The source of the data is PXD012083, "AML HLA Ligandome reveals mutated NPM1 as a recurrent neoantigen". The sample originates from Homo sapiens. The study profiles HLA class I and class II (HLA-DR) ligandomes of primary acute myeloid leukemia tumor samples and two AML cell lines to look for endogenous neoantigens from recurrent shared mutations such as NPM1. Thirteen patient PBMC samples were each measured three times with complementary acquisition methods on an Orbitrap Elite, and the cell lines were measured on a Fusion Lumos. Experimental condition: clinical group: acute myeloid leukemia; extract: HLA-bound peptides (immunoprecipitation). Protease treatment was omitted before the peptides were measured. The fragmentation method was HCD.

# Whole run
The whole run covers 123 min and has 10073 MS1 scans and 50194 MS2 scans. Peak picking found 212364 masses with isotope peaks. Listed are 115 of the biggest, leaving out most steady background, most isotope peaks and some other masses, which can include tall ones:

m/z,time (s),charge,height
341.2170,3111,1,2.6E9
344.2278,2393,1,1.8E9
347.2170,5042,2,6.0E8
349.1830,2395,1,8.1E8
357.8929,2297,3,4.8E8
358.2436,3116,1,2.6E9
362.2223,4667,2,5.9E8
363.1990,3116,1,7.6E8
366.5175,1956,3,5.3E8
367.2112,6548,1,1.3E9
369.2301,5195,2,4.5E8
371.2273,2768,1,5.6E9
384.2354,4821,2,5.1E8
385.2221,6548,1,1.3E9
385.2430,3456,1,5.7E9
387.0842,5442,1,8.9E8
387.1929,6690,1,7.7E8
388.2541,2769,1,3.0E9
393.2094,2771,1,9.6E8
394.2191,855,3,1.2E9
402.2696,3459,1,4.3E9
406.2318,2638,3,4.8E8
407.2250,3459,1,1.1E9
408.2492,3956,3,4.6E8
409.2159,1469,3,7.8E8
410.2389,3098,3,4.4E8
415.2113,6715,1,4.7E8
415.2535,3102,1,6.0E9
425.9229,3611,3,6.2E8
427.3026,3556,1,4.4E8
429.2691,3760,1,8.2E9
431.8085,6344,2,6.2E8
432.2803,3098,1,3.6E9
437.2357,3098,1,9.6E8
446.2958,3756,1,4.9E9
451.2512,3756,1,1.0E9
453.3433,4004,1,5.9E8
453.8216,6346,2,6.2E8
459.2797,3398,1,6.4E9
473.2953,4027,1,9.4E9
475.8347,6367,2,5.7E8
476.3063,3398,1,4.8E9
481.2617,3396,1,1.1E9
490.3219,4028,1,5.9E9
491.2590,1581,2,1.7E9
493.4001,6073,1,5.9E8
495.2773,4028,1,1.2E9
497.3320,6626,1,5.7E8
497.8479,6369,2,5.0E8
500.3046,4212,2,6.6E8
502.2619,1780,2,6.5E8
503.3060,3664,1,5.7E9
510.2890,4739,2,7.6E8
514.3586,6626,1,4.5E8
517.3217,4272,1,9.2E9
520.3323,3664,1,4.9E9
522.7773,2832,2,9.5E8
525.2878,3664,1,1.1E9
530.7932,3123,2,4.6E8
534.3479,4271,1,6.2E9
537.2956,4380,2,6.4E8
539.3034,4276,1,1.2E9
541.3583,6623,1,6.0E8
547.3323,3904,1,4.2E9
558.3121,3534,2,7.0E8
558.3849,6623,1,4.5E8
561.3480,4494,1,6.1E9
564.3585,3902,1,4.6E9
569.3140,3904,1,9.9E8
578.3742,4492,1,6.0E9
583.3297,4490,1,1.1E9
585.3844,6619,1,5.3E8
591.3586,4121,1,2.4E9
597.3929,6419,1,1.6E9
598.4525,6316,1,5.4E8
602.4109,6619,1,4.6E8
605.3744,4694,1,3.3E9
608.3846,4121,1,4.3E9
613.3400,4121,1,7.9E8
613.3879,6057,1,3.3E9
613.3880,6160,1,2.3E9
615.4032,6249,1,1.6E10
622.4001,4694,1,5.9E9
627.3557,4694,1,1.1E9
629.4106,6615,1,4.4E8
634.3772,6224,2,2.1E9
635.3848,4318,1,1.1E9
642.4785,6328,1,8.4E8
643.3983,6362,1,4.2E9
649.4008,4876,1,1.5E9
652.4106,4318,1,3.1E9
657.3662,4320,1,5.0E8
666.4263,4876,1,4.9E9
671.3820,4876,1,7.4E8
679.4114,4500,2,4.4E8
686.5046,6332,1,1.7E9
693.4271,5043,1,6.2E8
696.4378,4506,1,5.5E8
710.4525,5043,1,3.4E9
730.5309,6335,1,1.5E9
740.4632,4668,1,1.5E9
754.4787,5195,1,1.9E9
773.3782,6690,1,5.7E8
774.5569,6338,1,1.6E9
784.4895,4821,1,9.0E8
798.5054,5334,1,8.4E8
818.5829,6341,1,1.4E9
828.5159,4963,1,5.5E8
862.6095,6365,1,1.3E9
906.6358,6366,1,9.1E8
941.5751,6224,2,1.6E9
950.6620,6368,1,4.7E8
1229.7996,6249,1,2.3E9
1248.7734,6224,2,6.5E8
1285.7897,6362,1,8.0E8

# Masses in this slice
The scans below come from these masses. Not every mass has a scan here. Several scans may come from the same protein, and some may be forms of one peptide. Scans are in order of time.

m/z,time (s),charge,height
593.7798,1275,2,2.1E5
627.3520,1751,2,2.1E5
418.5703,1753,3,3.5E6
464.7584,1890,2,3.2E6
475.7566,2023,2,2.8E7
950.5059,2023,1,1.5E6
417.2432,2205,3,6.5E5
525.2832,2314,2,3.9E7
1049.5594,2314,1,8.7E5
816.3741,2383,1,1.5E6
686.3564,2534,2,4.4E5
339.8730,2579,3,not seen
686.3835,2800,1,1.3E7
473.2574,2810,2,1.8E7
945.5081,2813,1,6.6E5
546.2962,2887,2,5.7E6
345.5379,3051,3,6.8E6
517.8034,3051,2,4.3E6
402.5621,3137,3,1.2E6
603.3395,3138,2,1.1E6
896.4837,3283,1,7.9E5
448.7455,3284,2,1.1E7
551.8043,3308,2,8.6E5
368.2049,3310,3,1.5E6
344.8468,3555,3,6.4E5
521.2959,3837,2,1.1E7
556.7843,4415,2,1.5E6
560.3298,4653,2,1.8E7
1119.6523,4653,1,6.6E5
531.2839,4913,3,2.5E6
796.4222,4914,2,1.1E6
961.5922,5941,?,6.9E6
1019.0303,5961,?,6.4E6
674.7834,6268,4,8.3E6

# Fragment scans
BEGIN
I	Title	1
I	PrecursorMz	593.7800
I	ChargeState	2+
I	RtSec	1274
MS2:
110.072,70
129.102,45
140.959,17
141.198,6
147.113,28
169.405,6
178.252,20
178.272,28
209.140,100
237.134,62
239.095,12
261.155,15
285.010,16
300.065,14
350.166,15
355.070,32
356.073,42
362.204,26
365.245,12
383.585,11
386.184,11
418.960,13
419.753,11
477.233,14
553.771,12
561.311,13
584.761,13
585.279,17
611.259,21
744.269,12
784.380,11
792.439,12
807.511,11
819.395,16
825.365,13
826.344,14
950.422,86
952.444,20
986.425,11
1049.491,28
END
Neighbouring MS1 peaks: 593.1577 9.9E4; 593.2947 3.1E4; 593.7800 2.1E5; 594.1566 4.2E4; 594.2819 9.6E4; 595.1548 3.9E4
Peptide call: HVMNEVDTNK 0.99
Source protein: Nucleobindin-2 (NUCB2, P80303)
Matched peaks: 147.113 y1, 261.155 y2, 362.204 y3, 477.233 y4, 819.395 y7, 950.422 y8, 1049.491 y9, 237.134 b2, 611.259 b5, 825.365 b7, 129.102 y1-H2O, 350.166 b3-H2O, 209.140 a2, 110.072 imm H

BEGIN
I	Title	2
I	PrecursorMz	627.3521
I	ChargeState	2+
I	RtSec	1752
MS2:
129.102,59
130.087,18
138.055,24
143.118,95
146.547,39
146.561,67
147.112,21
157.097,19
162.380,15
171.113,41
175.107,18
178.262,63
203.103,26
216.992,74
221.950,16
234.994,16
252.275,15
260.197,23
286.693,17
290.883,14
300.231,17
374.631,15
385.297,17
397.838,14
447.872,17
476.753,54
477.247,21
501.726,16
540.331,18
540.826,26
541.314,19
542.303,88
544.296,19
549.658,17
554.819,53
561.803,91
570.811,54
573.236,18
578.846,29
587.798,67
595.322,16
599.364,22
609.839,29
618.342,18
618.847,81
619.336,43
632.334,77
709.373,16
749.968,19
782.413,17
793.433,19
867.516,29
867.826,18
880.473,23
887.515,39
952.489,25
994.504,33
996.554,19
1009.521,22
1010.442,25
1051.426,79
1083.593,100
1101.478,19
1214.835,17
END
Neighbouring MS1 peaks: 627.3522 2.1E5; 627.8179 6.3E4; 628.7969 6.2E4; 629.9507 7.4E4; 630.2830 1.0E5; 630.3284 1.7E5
Peptide call: AVSEHRLSNKL 0.99
Source protein: Prostate tumor-overexpressed gene 1 protein (PTOV1, Q86YD1)
Matched peaks: 260.197 y2, 867.516 y7, 996.554 y8, 1083.593 y9, 542.303 y9 2+, 171.113 b2, 793.433 b7, 880.473 b8, 994.504 b9, 561.803 b10 2+, 143.118 a2, 618.342 prec-H2O 2+, 618.847 prec-NH3 2+

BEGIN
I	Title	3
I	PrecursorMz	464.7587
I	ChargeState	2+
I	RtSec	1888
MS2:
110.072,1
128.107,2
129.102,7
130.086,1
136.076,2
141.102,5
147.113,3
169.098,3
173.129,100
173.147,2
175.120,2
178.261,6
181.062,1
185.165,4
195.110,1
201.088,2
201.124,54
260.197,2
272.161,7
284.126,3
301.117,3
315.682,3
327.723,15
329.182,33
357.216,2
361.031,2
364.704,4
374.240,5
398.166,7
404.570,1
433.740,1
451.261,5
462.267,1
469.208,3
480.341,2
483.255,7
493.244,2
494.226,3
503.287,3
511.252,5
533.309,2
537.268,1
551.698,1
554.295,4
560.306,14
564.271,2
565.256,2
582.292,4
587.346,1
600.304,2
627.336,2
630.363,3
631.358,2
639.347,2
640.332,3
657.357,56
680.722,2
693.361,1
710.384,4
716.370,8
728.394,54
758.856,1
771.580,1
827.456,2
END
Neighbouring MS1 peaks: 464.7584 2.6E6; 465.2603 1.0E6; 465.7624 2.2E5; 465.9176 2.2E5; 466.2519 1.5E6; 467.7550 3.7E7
Peptide call: TVAPGENLK 0.99
Source protein: Eukaryotic peptide chain release factor GTP-binding subunit ERF3A (GSPT1, P15170)
Matched peaks: 147.113 y1, 260.197 y2, 374.240 y3, 503.287 y4, 560.306 y5, 657.357 y6, 329.182 y6 2+, 728.394 y7, 364.704 y7 2+, 827.456 y8, 201.124 b2, 272.161 b3, 129.102 y1-H2O, 130.086 y1-NH3, 357.216 y3-NH3, 639.347 y6-H2O, 640.332 y6-NH3, 710.384 y7-H2O, 537.268 b6-H2O, 173.129 a2, 141.102 int(AP-CO), 169.098 int(AP), 284.126 int(PGE), 301.117 int(GEN), 398.166 int(PGEN), 511.252 int(PGENL)

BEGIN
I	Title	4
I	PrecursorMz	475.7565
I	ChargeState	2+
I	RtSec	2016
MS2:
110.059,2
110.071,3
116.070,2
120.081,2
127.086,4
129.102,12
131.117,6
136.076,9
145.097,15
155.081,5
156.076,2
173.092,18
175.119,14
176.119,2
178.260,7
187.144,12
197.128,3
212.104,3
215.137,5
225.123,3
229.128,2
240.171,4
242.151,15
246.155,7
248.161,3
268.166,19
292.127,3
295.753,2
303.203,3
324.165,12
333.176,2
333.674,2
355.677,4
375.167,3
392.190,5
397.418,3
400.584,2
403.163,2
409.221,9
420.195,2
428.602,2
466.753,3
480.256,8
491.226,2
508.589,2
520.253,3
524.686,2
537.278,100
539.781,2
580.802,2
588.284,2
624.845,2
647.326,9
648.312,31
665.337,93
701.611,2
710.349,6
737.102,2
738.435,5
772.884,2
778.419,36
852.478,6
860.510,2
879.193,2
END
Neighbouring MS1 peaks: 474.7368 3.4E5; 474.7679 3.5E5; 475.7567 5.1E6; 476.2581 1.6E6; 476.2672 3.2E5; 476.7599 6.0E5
Peptide call: ATIQGAYAR 0.99
Source protein: Major facilitator superfamily domain-containing protein 10 (MFSD10, Q14728)
Matched peaks: 175.119 y1, 246.155 y2, 409.221 y3, 480.256 y4, 537.278 y5, 665.337 y6, 333.176 y6 2+, 778.419 y7, 173.092 b2, 229.128 y2-NH3, 392.190 y3-NH3, 520.253 y5-NH3, 648.312 y6-NH3, 155.081 b2-H2O, 268.166 b3-H2O, 145.097 a2, 466.753 prec-H2O 2+, 187.144 int(TI-CO), 197.128 int(TI-H2O), 215.137 int(TI), 242.151 int(IQ), 292.127 int(GAY), 136.076 imm Y

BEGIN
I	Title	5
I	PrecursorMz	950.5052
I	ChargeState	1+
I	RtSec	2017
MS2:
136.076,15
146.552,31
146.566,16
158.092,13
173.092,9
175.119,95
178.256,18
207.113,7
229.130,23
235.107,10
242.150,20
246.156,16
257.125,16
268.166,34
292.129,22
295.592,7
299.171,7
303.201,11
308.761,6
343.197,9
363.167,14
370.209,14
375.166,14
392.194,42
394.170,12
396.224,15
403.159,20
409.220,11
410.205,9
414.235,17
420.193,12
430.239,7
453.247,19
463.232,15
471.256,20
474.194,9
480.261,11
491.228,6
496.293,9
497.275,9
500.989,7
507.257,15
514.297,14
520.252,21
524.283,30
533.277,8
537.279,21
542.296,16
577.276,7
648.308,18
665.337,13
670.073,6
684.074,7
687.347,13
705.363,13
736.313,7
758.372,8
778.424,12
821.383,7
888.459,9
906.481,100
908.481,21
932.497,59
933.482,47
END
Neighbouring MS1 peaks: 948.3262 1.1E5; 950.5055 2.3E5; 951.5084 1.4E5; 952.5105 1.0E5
Same neutral mass as scan 4, in a different charge state and at about the same time. The peaks in common include that scan's b2, y1, y2, y3, y4, y5, y6 and y7.
Peptide call: ATIQGAYAR 0.99
Source protein: Major facilitator superfamily domain-containing protein 10 (MFSD10, Q14728)
Matched peaks: 175.119 y1, 246.156 y2, 409.220 y3, 480.261 y4, 537.279 y5, 665.337 y6, 778.424 y7, 173.092 b2, 414.235 b4, 471.256 b5, 542.296 b6, 705.363 b7, 463.232 y4-NH3, 520.252 y5-NH3, 648.308 y6-NH3, 396.224 b4-H2O, 453.247 b5-H2O, 524.283 b6-H2O, 687.347 b7-H2O, 514.297 a6, 932.497 prec-H2O, 933.482 prec-NH3, 207.113 int(AY-CO), 235.107 int(AY), 242.150 int(IQ), 257.125 int(QGA), 292.129 int(GAY), 299.171 int(IQG), 343.197 int(TIQ), 363.167 int(GAYA), 370.209 int(IQGA), 136.076 imm Y

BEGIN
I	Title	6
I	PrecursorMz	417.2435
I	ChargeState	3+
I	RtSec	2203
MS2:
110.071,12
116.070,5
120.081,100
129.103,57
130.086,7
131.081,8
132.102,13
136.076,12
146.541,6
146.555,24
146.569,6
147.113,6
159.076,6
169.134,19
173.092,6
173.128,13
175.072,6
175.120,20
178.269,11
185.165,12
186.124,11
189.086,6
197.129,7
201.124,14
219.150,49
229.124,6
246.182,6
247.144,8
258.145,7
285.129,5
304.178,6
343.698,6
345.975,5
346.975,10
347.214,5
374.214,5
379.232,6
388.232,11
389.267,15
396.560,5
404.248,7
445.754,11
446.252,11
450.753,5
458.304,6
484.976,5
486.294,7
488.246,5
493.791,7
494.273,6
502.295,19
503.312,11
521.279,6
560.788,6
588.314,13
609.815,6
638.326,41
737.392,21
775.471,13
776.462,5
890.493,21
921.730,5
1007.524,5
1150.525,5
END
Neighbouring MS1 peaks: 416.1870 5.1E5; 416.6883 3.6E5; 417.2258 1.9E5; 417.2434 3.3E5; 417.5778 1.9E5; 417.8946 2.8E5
Peptide call: FVIDSGKVKEK 0.98
Source protein: 3'-5' RNA helicase YTHDC2 (YTHDC2, Q9H6S0)
Matched peaks: 147.113 y1, 404.248 y3, 503.312 y4, 775.471 y7, 388.232 y7 2+, 890.493 y8, 445.754 y8 2+, 502.295 y9 2+, 247.144 b2, 129.103 y1-H2O, 130.086 y1-NH3, 258.145 y2-H2O, 486.294 y4-NH3, 379.232 y7-H2O 2+, 219.150 a2, 120.081 imm F, 446.252 y8 2+ isotope

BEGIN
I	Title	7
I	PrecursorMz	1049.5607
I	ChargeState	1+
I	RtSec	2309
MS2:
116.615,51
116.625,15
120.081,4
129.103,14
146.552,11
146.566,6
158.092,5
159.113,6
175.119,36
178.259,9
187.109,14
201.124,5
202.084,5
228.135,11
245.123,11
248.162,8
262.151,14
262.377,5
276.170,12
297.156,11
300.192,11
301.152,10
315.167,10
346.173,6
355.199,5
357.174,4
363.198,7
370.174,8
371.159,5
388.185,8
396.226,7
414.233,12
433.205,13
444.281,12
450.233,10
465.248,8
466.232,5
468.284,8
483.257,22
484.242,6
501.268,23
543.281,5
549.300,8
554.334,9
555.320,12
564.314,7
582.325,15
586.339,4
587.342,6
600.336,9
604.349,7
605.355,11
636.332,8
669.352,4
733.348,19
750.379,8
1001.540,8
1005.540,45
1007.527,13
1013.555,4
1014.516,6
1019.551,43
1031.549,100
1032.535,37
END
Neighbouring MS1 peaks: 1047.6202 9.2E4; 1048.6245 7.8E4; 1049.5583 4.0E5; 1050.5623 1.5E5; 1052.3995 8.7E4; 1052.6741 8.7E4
Peptide call: SVINSVSTSR 0.99
Source protein: Transcription factor AP-4 (TFAP4, Q01664)
Matched peaks: 175.119 y1, 262.151 y2, 363.198 y3, 450.233 y4, 549.300 y5, 636.332 y6, 750.379 y7, 187.109 b2, 300.192 b3, 414.233 b4, 501.268 b5, 600.336 b6, 733.348 y7-NH3, 483.257 b5-H2O, 484.242 b5-NH3, 582.325 b6-H2O, 669.352 b7-H2O, 159.113 a2, 1031.549 prec-H2O, 1032.535 prec-NH3, 202.084 int(NS), 228.135 int(IN), 297.156 int(INS-H2O), 301.152 int(NSV), 315.167 int(INS), 388.185 int(NSVS)

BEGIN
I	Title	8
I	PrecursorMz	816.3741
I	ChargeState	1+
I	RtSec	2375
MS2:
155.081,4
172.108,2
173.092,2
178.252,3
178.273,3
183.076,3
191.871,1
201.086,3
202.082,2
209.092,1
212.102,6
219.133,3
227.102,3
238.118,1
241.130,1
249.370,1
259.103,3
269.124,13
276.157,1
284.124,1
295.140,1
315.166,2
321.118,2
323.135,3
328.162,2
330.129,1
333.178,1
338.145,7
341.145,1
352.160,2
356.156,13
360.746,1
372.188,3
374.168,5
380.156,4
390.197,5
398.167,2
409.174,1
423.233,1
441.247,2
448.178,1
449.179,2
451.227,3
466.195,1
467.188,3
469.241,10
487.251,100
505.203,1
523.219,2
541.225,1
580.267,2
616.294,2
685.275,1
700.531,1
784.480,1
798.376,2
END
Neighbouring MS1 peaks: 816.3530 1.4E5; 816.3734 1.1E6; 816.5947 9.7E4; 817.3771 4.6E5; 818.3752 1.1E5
Peptide call: EAEPGGGSL 0.99
Source protein: Eukaryotic peptide chain release factor GTP-binding subunit ERF3A (GSPT1, P15170)
Matched peaks: 219.133 y2, 276.157 y3, 333.178 y4, 390.197 y5, 487.251 y6, 616.294 y7, 201.086 b2, 330.129 b3, 541.225 b6, 685.275 b8, 315.166 y4-H2O, 372.188 y5-H2O, 469.241 y6-H2O, 409.174 b4-H2O, 466.195 b5-H2O, 523.219 b6-H2O, 173.092 a2, 798.376 prec-H2O, 155.081 int(PG), 202.082 int(GGS), 209.092 int(EP-H2O), 212.102 int(PGG), 227.102 int(EP), 259.103 int(GGGS), 269.124 int(PGGG), 284.124 int(EPG), 341.145 int(EPGG), 356.156 int(PGGGS)

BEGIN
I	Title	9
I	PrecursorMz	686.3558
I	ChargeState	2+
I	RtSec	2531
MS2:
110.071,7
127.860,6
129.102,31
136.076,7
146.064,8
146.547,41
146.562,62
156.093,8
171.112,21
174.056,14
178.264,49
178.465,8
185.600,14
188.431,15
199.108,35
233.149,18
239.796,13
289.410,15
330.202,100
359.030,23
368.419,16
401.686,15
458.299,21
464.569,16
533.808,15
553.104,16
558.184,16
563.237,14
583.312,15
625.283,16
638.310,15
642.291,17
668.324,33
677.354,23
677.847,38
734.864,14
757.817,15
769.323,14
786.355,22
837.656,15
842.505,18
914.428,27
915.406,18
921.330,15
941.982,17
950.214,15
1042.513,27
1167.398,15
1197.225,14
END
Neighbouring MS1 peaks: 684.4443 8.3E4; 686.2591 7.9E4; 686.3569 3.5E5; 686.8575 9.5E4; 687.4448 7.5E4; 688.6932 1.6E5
Peptide call: [Acetyl]-MNNQKQQKPTL 0.99
Source protein: eIF5-mimic protein 2 (BZW1, Q7L1Q6)
Matched peaks: 233.149 y2, 330.202 y3, 458.299 y4, 842.505 y7, 174.056 b1, 786.355 b6, 914.428 b7, 1042.513 b8, 533.808 y9-H2O 2+, 769.323 b6-NH3, 146.064 a1, 677.354 prec-H2O 2+, 677.847 prec-NH3 2+

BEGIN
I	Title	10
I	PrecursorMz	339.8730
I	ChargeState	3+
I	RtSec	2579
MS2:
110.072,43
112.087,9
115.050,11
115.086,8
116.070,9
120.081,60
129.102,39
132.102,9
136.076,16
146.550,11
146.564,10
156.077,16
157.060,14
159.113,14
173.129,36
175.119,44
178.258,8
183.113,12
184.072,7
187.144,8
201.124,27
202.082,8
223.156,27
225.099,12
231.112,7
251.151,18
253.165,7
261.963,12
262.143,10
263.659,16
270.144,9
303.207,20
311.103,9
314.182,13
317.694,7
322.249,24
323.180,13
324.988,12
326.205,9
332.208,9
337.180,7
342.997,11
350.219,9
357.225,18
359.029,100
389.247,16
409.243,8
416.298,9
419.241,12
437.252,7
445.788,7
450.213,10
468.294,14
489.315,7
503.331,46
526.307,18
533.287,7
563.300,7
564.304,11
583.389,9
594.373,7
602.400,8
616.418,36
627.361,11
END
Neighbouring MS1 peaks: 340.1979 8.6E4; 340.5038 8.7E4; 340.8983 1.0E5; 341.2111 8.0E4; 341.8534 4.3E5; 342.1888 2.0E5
Peptide call: SNSLISIKR 0.85; SINSIKSRL 0.10
More than one peptide fits the precursor and some of the fragments.
Matched peaks, taking the likeliest candidate: 175.119 y1, 416.298 y3, 503.331 y4, 616.418 y5, 202.082 b2, 184.072 b2-H2O, 112.087 imm R-NH3

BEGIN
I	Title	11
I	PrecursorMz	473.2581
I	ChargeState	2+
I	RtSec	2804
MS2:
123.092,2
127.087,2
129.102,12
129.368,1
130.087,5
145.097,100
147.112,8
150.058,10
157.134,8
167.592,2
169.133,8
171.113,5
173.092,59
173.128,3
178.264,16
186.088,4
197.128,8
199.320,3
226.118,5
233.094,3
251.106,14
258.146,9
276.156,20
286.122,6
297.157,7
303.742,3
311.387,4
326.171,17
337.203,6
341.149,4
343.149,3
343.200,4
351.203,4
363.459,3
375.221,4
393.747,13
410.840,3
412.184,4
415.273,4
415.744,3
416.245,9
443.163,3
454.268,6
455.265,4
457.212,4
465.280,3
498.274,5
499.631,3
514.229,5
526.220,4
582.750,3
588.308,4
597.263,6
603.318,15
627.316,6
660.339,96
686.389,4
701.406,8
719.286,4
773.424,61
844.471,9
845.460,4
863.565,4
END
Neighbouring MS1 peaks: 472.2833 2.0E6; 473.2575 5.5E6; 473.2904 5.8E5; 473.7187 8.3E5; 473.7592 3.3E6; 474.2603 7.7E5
Peptide call: TAIGMPVEK 0.99
Source protein: Major facilitator superfamily domain-containing protein 10 (MFSD10, Q14728)
Matched peaks: 147.112 y1, 276.156 y2, 375.221 y3, 603.318 y5, 660.339 y6, 773.424 y7, 173.092 b2, 343.200 b4, 129.102 y1-H2O, 130.087 y1-NH3, 258.146 y2-H2O, 454.268 y4-H2O, 145.097 a2, 169.133 int(PV-CO), 171.113 int(IG), 197.128 int(PV), 286.122 int(GMP), 326.171 int(PVE), 457.212 int(MPVE)

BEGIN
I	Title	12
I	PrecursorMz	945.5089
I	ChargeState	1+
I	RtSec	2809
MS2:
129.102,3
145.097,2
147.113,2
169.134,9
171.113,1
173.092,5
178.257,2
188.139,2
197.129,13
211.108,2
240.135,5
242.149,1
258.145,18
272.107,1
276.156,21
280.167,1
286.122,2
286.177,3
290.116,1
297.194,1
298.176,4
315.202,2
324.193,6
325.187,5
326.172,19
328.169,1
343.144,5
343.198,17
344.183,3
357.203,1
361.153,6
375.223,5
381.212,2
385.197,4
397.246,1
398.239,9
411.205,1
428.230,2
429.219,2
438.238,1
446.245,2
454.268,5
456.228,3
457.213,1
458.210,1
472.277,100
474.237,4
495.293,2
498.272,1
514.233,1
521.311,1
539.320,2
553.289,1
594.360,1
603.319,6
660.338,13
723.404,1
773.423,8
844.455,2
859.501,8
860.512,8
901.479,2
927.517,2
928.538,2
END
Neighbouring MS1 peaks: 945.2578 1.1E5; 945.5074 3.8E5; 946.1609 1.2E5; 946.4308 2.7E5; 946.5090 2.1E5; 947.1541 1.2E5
The same neutral mass as scan 11, in a different charge state and at about the same time. The peaks in common include scan 11's b2, b4, y1, y2, y3, y5, y6 and y7.
Peptide call: TAIGMPVEK 0.99
Source protein: Major facilitator superfamily domain-containing protein 10 (MFSD10, Q14728)
Matched peaks: 147.113 y1, 276.156 y2, 375.223 y3, 472.277 y4, 603.319 y5, 660.338 y6, 773.423 y7, 844.455 y8, 173.092 b2, 286.177 b3, 343.198 b4, 474.237 b5, 129.102 y1-H2O, 258.145 y2-H2O, 454.268 y4-H2O, 325.187 b4-H2O, 456.228 b5-H2O, 145.097 a2, 315.202 a4, 446.245 a5, 169.134 int(PV-CO), 171.113 int(IG), 197.129 int(PV), 242.149 int(AIG), 286.122 int(GMP), 326.172 int(PVE), 328.169 int(MPV), 457.213 int(MPVE)

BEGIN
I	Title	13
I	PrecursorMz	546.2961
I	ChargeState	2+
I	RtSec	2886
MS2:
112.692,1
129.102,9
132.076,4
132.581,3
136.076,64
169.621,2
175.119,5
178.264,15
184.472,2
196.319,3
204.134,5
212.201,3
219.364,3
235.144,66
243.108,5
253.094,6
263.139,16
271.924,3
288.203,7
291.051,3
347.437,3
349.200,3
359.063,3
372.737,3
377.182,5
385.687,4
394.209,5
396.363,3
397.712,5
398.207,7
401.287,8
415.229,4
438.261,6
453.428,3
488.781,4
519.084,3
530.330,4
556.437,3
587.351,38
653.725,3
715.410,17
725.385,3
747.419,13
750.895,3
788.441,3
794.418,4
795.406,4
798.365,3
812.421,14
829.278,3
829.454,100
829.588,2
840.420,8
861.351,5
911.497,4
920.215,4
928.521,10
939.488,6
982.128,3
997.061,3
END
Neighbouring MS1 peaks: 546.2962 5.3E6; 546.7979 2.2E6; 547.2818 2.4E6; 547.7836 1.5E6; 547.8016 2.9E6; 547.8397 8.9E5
Peptide call: YVNQGEILR 0.99
Source protein: Prostate tumor-overexpressed gene 1 protein (PTOV1, Q86YD1)
Matched peaks: 175.119 y1, 288.203 y2, 401.287 y3, 530.330 y4, 587.351 y5, 715.410 y6, 829.454 y7, 415.229 y7 2+, 928.521 y8, 263.139 b2, 377.182 b3, 349.200 y6-H2O 2+, 812.421 y7-NH3, 911.497 y8-NH3, 235.144 a2, 243.108 int(NQ), 136.076 imm Y

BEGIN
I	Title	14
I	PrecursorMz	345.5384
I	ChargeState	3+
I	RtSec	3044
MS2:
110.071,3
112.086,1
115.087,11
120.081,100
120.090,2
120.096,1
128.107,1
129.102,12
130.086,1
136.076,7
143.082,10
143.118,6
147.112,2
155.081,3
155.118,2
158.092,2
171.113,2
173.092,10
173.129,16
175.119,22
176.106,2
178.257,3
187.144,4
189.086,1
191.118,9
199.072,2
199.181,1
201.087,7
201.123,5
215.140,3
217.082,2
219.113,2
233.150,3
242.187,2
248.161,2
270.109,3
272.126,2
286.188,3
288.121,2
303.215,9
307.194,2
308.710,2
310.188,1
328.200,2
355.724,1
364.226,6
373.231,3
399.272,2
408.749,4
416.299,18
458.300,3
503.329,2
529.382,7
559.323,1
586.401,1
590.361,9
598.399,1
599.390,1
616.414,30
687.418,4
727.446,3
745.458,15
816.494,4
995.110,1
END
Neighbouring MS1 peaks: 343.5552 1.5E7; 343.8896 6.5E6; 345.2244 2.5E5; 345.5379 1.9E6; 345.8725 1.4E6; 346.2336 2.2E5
Peptide call: FAAESIIKR 0.99
Source protein: Chromobox protein homolog 6 (CBX6, O95503)
Matched peaks: 175.119 y1, 303.215 y2, 416.299 y3, 529.382 y4, 616.414 y5, 308.710 y5 2+, 745.458 y6, 373.231 y6 2+, 816.494 y7, 408.749 y7 2+, 219.113 b2, 158.092 y1-NH3, 286.188 y2-NH3, 399.272 y3-NH3, 598.399 y5-H2O, 599.390 y5-NH3, 727.446 y6-H2O, 364.226 y6-H2O 2+, 191.118 a2, 115.087 int(AA-CO), 143.082 int(AA), 173.092 int(AE-CO), 173.129 int(SI-CO), 189.086 int(ES-CO), 199.072 int(ES-H2O), 201.087 int(AE), 201.123 int(SI), 217.082 int(ES), 242.187 int(IK), 270.109 int(AES-H2O), 272.126 int(AAE), 288.121 int(AES), 112.086 imm R-NH3, 120.081 imm F

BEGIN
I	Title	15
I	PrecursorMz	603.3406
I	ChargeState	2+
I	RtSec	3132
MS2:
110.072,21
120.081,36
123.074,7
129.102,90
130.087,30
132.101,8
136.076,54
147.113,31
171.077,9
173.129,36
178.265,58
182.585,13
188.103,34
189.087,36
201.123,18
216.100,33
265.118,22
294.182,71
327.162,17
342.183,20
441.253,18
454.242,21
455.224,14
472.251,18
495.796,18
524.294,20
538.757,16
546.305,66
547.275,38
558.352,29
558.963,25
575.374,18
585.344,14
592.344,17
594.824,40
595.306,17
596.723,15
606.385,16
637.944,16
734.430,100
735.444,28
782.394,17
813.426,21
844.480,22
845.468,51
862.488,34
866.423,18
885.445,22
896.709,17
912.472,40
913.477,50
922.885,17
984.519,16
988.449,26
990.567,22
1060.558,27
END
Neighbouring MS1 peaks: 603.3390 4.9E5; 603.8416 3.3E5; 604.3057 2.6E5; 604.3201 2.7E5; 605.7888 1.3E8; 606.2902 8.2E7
Peptide call: NTKQPIMVFK 0.99
Source protein: E3 ubiquitin-protein ligase COP1 (COP1, Q8NHY2)
Matched peaks: 147.113 y1, 294.182 y2, 524.294 y4, 734.430 y6, 862.488 y7, 990.567 y8, 495.796 y8 2+, 216.100 b2, 472.251 b4, 813.426 b7, 129.102 y1-H2O, 130.087 y1-NH3, 845.468 y7-NH3, 327.162 b3-NH3, 454.242 b4-H2O, 455.224 b4-NH3, 188.103 a2, 594.824 prec-NH3 2+, 342.183 int(PIM), 441.253 int(PIMV), 120.081 imm F

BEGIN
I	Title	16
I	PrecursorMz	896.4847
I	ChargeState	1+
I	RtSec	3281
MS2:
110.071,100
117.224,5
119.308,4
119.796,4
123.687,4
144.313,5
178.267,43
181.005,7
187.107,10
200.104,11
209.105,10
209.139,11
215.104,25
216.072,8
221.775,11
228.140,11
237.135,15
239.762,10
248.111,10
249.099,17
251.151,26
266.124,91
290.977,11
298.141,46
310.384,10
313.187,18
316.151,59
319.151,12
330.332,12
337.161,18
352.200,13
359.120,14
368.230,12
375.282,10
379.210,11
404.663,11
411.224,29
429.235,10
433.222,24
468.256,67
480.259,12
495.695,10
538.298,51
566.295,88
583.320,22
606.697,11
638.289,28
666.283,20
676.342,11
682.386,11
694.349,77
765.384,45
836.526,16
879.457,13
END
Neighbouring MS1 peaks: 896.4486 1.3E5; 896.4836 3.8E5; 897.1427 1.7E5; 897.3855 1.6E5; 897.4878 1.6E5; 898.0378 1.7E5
Peptide call: DVTLHQAL 0.99
Source protein: Ran guanine nucleotide release factor (RANGRF, Q9HD47)
Matched peaks: 468.256 y4, 682.386 y6, 215.104 b2, 316.151 b3, 429.235 b4, 566.295 b5, 694.349 b6, 765.384 b7, 313.187 y3-H2O, 411.224 b4-H2O, 676.342 b6-H2O, 187.107 a2, 538.298 a5, 879.457 prec-NH3, 200.104 int(QA), 251.151 int(LH), 266.124 int(HQ), 337.161 int(HQA), 352.200 int(TLH), 379.210 int(LHQ), 480.259 int(TLHQ), 110.071 imm H

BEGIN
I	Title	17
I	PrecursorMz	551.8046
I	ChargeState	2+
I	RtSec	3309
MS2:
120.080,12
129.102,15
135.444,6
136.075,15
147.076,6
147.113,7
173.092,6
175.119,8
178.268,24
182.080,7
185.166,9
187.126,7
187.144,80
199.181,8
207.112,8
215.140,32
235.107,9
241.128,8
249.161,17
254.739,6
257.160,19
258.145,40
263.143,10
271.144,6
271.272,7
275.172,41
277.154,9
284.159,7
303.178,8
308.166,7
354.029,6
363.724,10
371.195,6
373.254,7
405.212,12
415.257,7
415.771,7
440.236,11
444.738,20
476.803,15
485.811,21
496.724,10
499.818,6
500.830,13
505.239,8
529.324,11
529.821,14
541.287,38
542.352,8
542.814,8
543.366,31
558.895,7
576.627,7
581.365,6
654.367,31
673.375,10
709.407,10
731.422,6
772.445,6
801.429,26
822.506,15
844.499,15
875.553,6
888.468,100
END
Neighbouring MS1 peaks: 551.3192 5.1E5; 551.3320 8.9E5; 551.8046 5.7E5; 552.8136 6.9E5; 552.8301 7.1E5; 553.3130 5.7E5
Peptide call: TLSFLTHQR 0.99
Source protein: Major facilitator superfamily domain-containing protein 10 (MFSD10, Q14728)
Matched peaks: 175.119 y1, 303.178 y2, 440.236 y3, 541.287 y4, 271.144 y4 2+, 654.367 y5, 801.429 y6, 888.468 y7, 444.738 y7 2+, 215.140 b2, 284.159 b3-H2O, 187.144 a2, 120.080 imm F

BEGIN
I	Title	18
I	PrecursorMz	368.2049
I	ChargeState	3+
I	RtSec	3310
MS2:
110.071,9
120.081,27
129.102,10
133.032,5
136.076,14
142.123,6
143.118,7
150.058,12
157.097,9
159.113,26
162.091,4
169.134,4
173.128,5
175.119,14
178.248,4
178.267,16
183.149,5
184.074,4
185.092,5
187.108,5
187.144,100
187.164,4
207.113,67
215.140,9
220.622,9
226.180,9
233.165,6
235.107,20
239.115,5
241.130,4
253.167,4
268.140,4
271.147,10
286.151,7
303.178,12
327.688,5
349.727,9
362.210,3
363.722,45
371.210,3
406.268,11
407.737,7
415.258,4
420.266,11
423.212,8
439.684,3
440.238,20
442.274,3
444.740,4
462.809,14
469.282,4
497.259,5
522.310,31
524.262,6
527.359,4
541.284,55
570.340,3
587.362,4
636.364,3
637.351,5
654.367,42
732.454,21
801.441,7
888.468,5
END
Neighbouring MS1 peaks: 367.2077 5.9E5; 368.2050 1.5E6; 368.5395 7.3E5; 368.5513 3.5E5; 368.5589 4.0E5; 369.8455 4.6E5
The same neutral mass as scan 17, at another charge and at about the same time. Recurring here: scan 17's y2, y3, y4, y4 2+, y5, y6, y7 and y7 2+.
Peptide call: TLSFLTHQR 0.99
Source protein: Major facilitator superfamily domain-containing protein 10 (MFSD10, Q14728)
Matched peaks: 175.119 y1, 303.178 y2, 440.238 y3, 220.622 y3 2+, 541.284 y4, 271.147 y4 2+, 654.367 y5, 327.688 y5 2+, 801.441 y6, 888.468 y7, 444.740 y7 2+, 215.140 b2, 286.151 y2-NH3, 423.212 y3-NH3, 524.262 y4-NH3, 636.364 y5-H2O, 637.351 y5-NH3, 187.144 a2, 207.113 int(SF-CO), 235.107 int(SF), 239.115 int(TH), 362.210 int(FLT), 110.071 imm H, 120.081 imm F

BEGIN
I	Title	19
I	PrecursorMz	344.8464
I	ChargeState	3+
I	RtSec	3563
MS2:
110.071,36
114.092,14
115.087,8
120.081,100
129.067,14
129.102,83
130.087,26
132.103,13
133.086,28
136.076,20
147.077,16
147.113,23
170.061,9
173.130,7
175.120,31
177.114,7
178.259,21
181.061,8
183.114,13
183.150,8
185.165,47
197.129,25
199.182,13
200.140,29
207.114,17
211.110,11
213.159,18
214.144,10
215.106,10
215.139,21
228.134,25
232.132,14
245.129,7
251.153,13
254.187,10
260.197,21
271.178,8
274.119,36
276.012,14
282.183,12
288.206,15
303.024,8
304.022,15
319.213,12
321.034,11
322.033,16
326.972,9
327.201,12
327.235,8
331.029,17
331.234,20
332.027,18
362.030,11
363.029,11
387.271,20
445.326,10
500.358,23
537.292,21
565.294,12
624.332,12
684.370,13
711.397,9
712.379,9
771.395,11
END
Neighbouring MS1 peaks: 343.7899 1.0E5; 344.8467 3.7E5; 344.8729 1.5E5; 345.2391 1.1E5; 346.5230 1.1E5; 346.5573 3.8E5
Peptide call: no reliable match

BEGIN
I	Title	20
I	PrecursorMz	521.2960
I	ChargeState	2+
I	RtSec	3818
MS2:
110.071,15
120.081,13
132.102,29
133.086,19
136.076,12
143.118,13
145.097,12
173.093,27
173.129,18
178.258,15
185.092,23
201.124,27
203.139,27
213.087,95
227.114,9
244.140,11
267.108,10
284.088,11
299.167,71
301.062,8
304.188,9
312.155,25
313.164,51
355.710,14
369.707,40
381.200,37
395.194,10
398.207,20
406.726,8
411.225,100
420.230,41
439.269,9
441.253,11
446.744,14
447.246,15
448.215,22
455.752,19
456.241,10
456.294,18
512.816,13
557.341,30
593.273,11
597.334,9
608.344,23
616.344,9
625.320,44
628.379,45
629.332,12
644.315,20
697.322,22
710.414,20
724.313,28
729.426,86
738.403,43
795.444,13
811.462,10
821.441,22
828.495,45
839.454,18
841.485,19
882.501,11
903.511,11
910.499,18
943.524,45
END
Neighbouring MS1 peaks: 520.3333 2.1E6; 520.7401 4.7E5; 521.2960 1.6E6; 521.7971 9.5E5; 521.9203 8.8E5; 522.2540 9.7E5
Peptide call: no confident match

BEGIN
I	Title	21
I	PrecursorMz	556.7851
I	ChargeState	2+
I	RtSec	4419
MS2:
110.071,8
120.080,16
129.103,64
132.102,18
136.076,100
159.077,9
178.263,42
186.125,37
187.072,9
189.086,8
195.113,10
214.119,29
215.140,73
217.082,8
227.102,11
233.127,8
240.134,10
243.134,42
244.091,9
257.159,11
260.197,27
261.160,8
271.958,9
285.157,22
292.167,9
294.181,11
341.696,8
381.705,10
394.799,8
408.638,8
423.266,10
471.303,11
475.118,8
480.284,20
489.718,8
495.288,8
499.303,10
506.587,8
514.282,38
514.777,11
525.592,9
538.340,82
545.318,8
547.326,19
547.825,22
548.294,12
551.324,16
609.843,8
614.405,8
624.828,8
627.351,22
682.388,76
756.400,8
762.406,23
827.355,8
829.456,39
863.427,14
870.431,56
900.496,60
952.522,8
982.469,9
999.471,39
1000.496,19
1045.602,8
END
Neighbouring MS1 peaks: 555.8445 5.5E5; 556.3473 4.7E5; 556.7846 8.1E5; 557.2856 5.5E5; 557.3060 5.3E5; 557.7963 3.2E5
Peptide call: LENEFGYKL 0.99
Source protein: Interleukin-1 receptor accessory protein (IL1RAP, Q9NPH3)
Matched peaks: 132.102 y1, 260.197 y2, 423.266 y3, 480.284 y4, 627.351 y5, 756.400 y6, 870.431 y7, 999.471 y8, 243.134 b2, 982.469 y8-NH3, 215.140 a2, 120.080 imm F, 136.076 imm Y

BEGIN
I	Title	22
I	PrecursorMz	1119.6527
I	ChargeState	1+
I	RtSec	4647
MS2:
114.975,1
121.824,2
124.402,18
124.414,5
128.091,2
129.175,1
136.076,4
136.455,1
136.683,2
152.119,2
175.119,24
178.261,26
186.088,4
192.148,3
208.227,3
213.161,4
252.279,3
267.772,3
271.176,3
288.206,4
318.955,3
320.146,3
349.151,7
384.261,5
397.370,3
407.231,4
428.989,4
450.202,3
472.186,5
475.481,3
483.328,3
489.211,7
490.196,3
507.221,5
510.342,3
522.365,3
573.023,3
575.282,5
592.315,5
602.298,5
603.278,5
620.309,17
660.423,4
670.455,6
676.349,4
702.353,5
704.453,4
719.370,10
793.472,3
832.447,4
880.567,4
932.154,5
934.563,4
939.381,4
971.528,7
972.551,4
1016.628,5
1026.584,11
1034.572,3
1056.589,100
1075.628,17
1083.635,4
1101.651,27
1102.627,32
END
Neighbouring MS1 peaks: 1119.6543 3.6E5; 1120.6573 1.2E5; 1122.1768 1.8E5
Peptide call: NAYTGIVLLR 0.99
Source protein: Ribonuclease P/MRP protein subunit POP5 (POP5, Q969H6)
Matched peaks: 175.119 y1, 288.206 y2, 670.455 y6, 934.563 y8, 186.088 b2, 349.151 b3, 450.202 b4, 507.221 b5, 620.309 b6, 719.370 b7, 832.447 b8, 489.211 b5-H2O, 490.196 b5-NH3, 602.298 b6-H2O, 603.278 b6-NH3, 702.353 b7-NH3, 1101.651 prec-H2O, 1102.627 prec-NH3, 136.076 imm Y

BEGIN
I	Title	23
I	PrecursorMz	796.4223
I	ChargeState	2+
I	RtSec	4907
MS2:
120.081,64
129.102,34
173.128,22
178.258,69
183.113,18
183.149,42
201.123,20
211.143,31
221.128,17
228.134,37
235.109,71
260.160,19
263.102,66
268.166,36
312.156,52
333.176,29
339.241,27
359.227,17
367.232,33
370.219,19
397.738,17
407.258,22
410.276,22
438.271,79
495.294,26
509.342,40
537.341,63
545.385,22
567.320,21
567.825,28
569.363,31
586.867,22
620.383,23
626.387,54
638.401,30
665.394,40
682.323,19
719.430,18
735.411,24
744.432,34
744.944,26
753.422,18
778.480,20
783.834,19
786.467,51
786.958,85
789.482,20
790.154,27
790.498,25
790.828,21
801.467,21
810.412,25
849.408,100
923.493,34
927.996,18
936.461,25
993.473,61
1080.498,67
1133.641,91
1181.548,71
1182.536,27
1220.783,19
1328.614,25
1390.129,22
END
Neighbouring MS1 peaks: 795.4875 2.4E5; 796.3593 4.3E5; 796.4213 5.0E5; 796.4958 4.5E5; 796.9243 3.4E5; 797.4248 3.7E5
Peptide call: LSEEPILKWYKDA 0.90
Source protein: eIF5-mimic protein 2 (BZW1, Q7L1Q6)
Matched peaks: 333.176 y3, 682.323 y5, 810.412 y6, 923.493 y7, 1133.641 y9, 567.320 y9 2+, 201.123 b2, 183.113 b2-H2O, 312.156 b3-H2O, 173.128 a2, 567.825 y9 2+ isotope

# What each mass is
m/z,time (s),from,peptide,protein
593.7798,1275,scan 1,HVMNEVDTNK,NUCB2
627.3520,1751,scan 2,AVSEHRLSNKL,PTOV1
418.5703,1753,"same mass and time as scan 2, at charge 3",AVSEHRLSNKL,PTOV1
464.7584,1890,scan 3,TVAPGENLK,GSPT1
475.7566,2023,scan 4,ATIQGAYAR,MFSD10
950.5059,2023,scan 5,ATIQGAYAR,MFSD10
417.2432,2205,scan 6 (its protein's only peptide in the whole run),FVIDSGKVKEK,YTHDC2 (rests on one peptide)
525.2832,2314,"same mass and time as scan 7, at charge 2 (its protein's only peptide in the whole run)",SVINSVSTSR,TFAP4 (rests on one peptide)
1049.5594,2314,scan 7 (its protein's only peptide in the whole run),SVINSVSTSR,TFAP4 (rests on one peptide)
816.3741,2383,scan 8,EAEPGGGSL,GSPT1
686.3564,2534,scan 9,[Acetyl]-MNNQKQQKPTL,BZW1
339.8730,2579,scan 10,SNSLISIKR,-
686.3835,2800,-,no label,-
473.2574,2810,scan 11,TAIGMPVEK,MFSD10
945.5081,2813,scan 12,TAIGMPVEK,MFSD10
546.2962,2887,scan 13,YVNQGEILR,PTOV1
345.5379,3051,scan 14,FAAESIIKR,CBX6
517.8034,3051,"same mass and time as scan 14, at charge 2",FAAESIIKR,CBX6
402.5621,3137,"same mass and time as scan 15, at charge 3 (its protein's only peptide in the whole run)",NTKQPIMVFK,COP1 (rests on one peptide)
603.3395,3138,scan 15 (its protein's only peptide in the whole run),NTKQPIMVFK,COP1 (rests on one peptide)
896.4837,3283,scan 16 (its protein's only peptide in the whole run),DVTLHQAL,RANGRF (rests on one peptide)
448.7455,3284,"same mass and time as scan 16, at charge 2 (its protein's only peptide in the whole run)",DVTLHQAL,RANGRF (rests on one peptide)
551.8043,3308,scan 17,TLSFLTHQR,MFSD10
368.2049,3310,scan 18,TLSFLTHQR,MFSD10
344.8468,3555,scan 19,no label,-
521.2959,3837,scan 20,no label,-
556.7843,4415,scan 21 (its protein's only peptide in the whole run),LENEFGYKL,IL1RAP (rests on one peptide)
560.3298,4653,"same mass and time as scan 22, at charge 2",NAYTGIVLLR,POP5
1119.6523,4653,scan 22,NAYTGIVLLR,POP5
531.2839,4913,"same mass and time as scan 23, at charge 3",LSEEPILKWYKDA,BZW1
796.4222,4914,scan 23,LSEEPILKWYKDA,BZW1
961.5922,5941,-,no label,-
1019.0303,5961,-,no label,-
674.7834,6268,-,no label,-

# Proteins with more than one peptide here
- Scans 2 and 13: 2 peptides of Prostate tumor-overexpressed gene 1 protein (PTOV1, Q86YD1). These scans cover residues 82-92 and 286-294 of its 416 residues.
- Scans 3 and 8: 2 peptides of Eukaryotic peptide chain release factor GTP-binding subunit ERF3A (GSPT1, P15170). These scans cover residues 29-37 and 355-363 of its 499 residues.
- Scans 4, 5, 11, 12, 17 and 18: 3 peptides of Major facilitator superfamily domain-containing protein 10 (MFSD10, Q14728). These scans cover residues 73-81, 292-300 and 320-328 of its 455 residues.
- Scans 9 and 23: 2 peptides of eIF5-mimic protein 2 (BZW1, Q7L1Q6). These scans cover residues 1-11 and 372-384 of its 419 residues.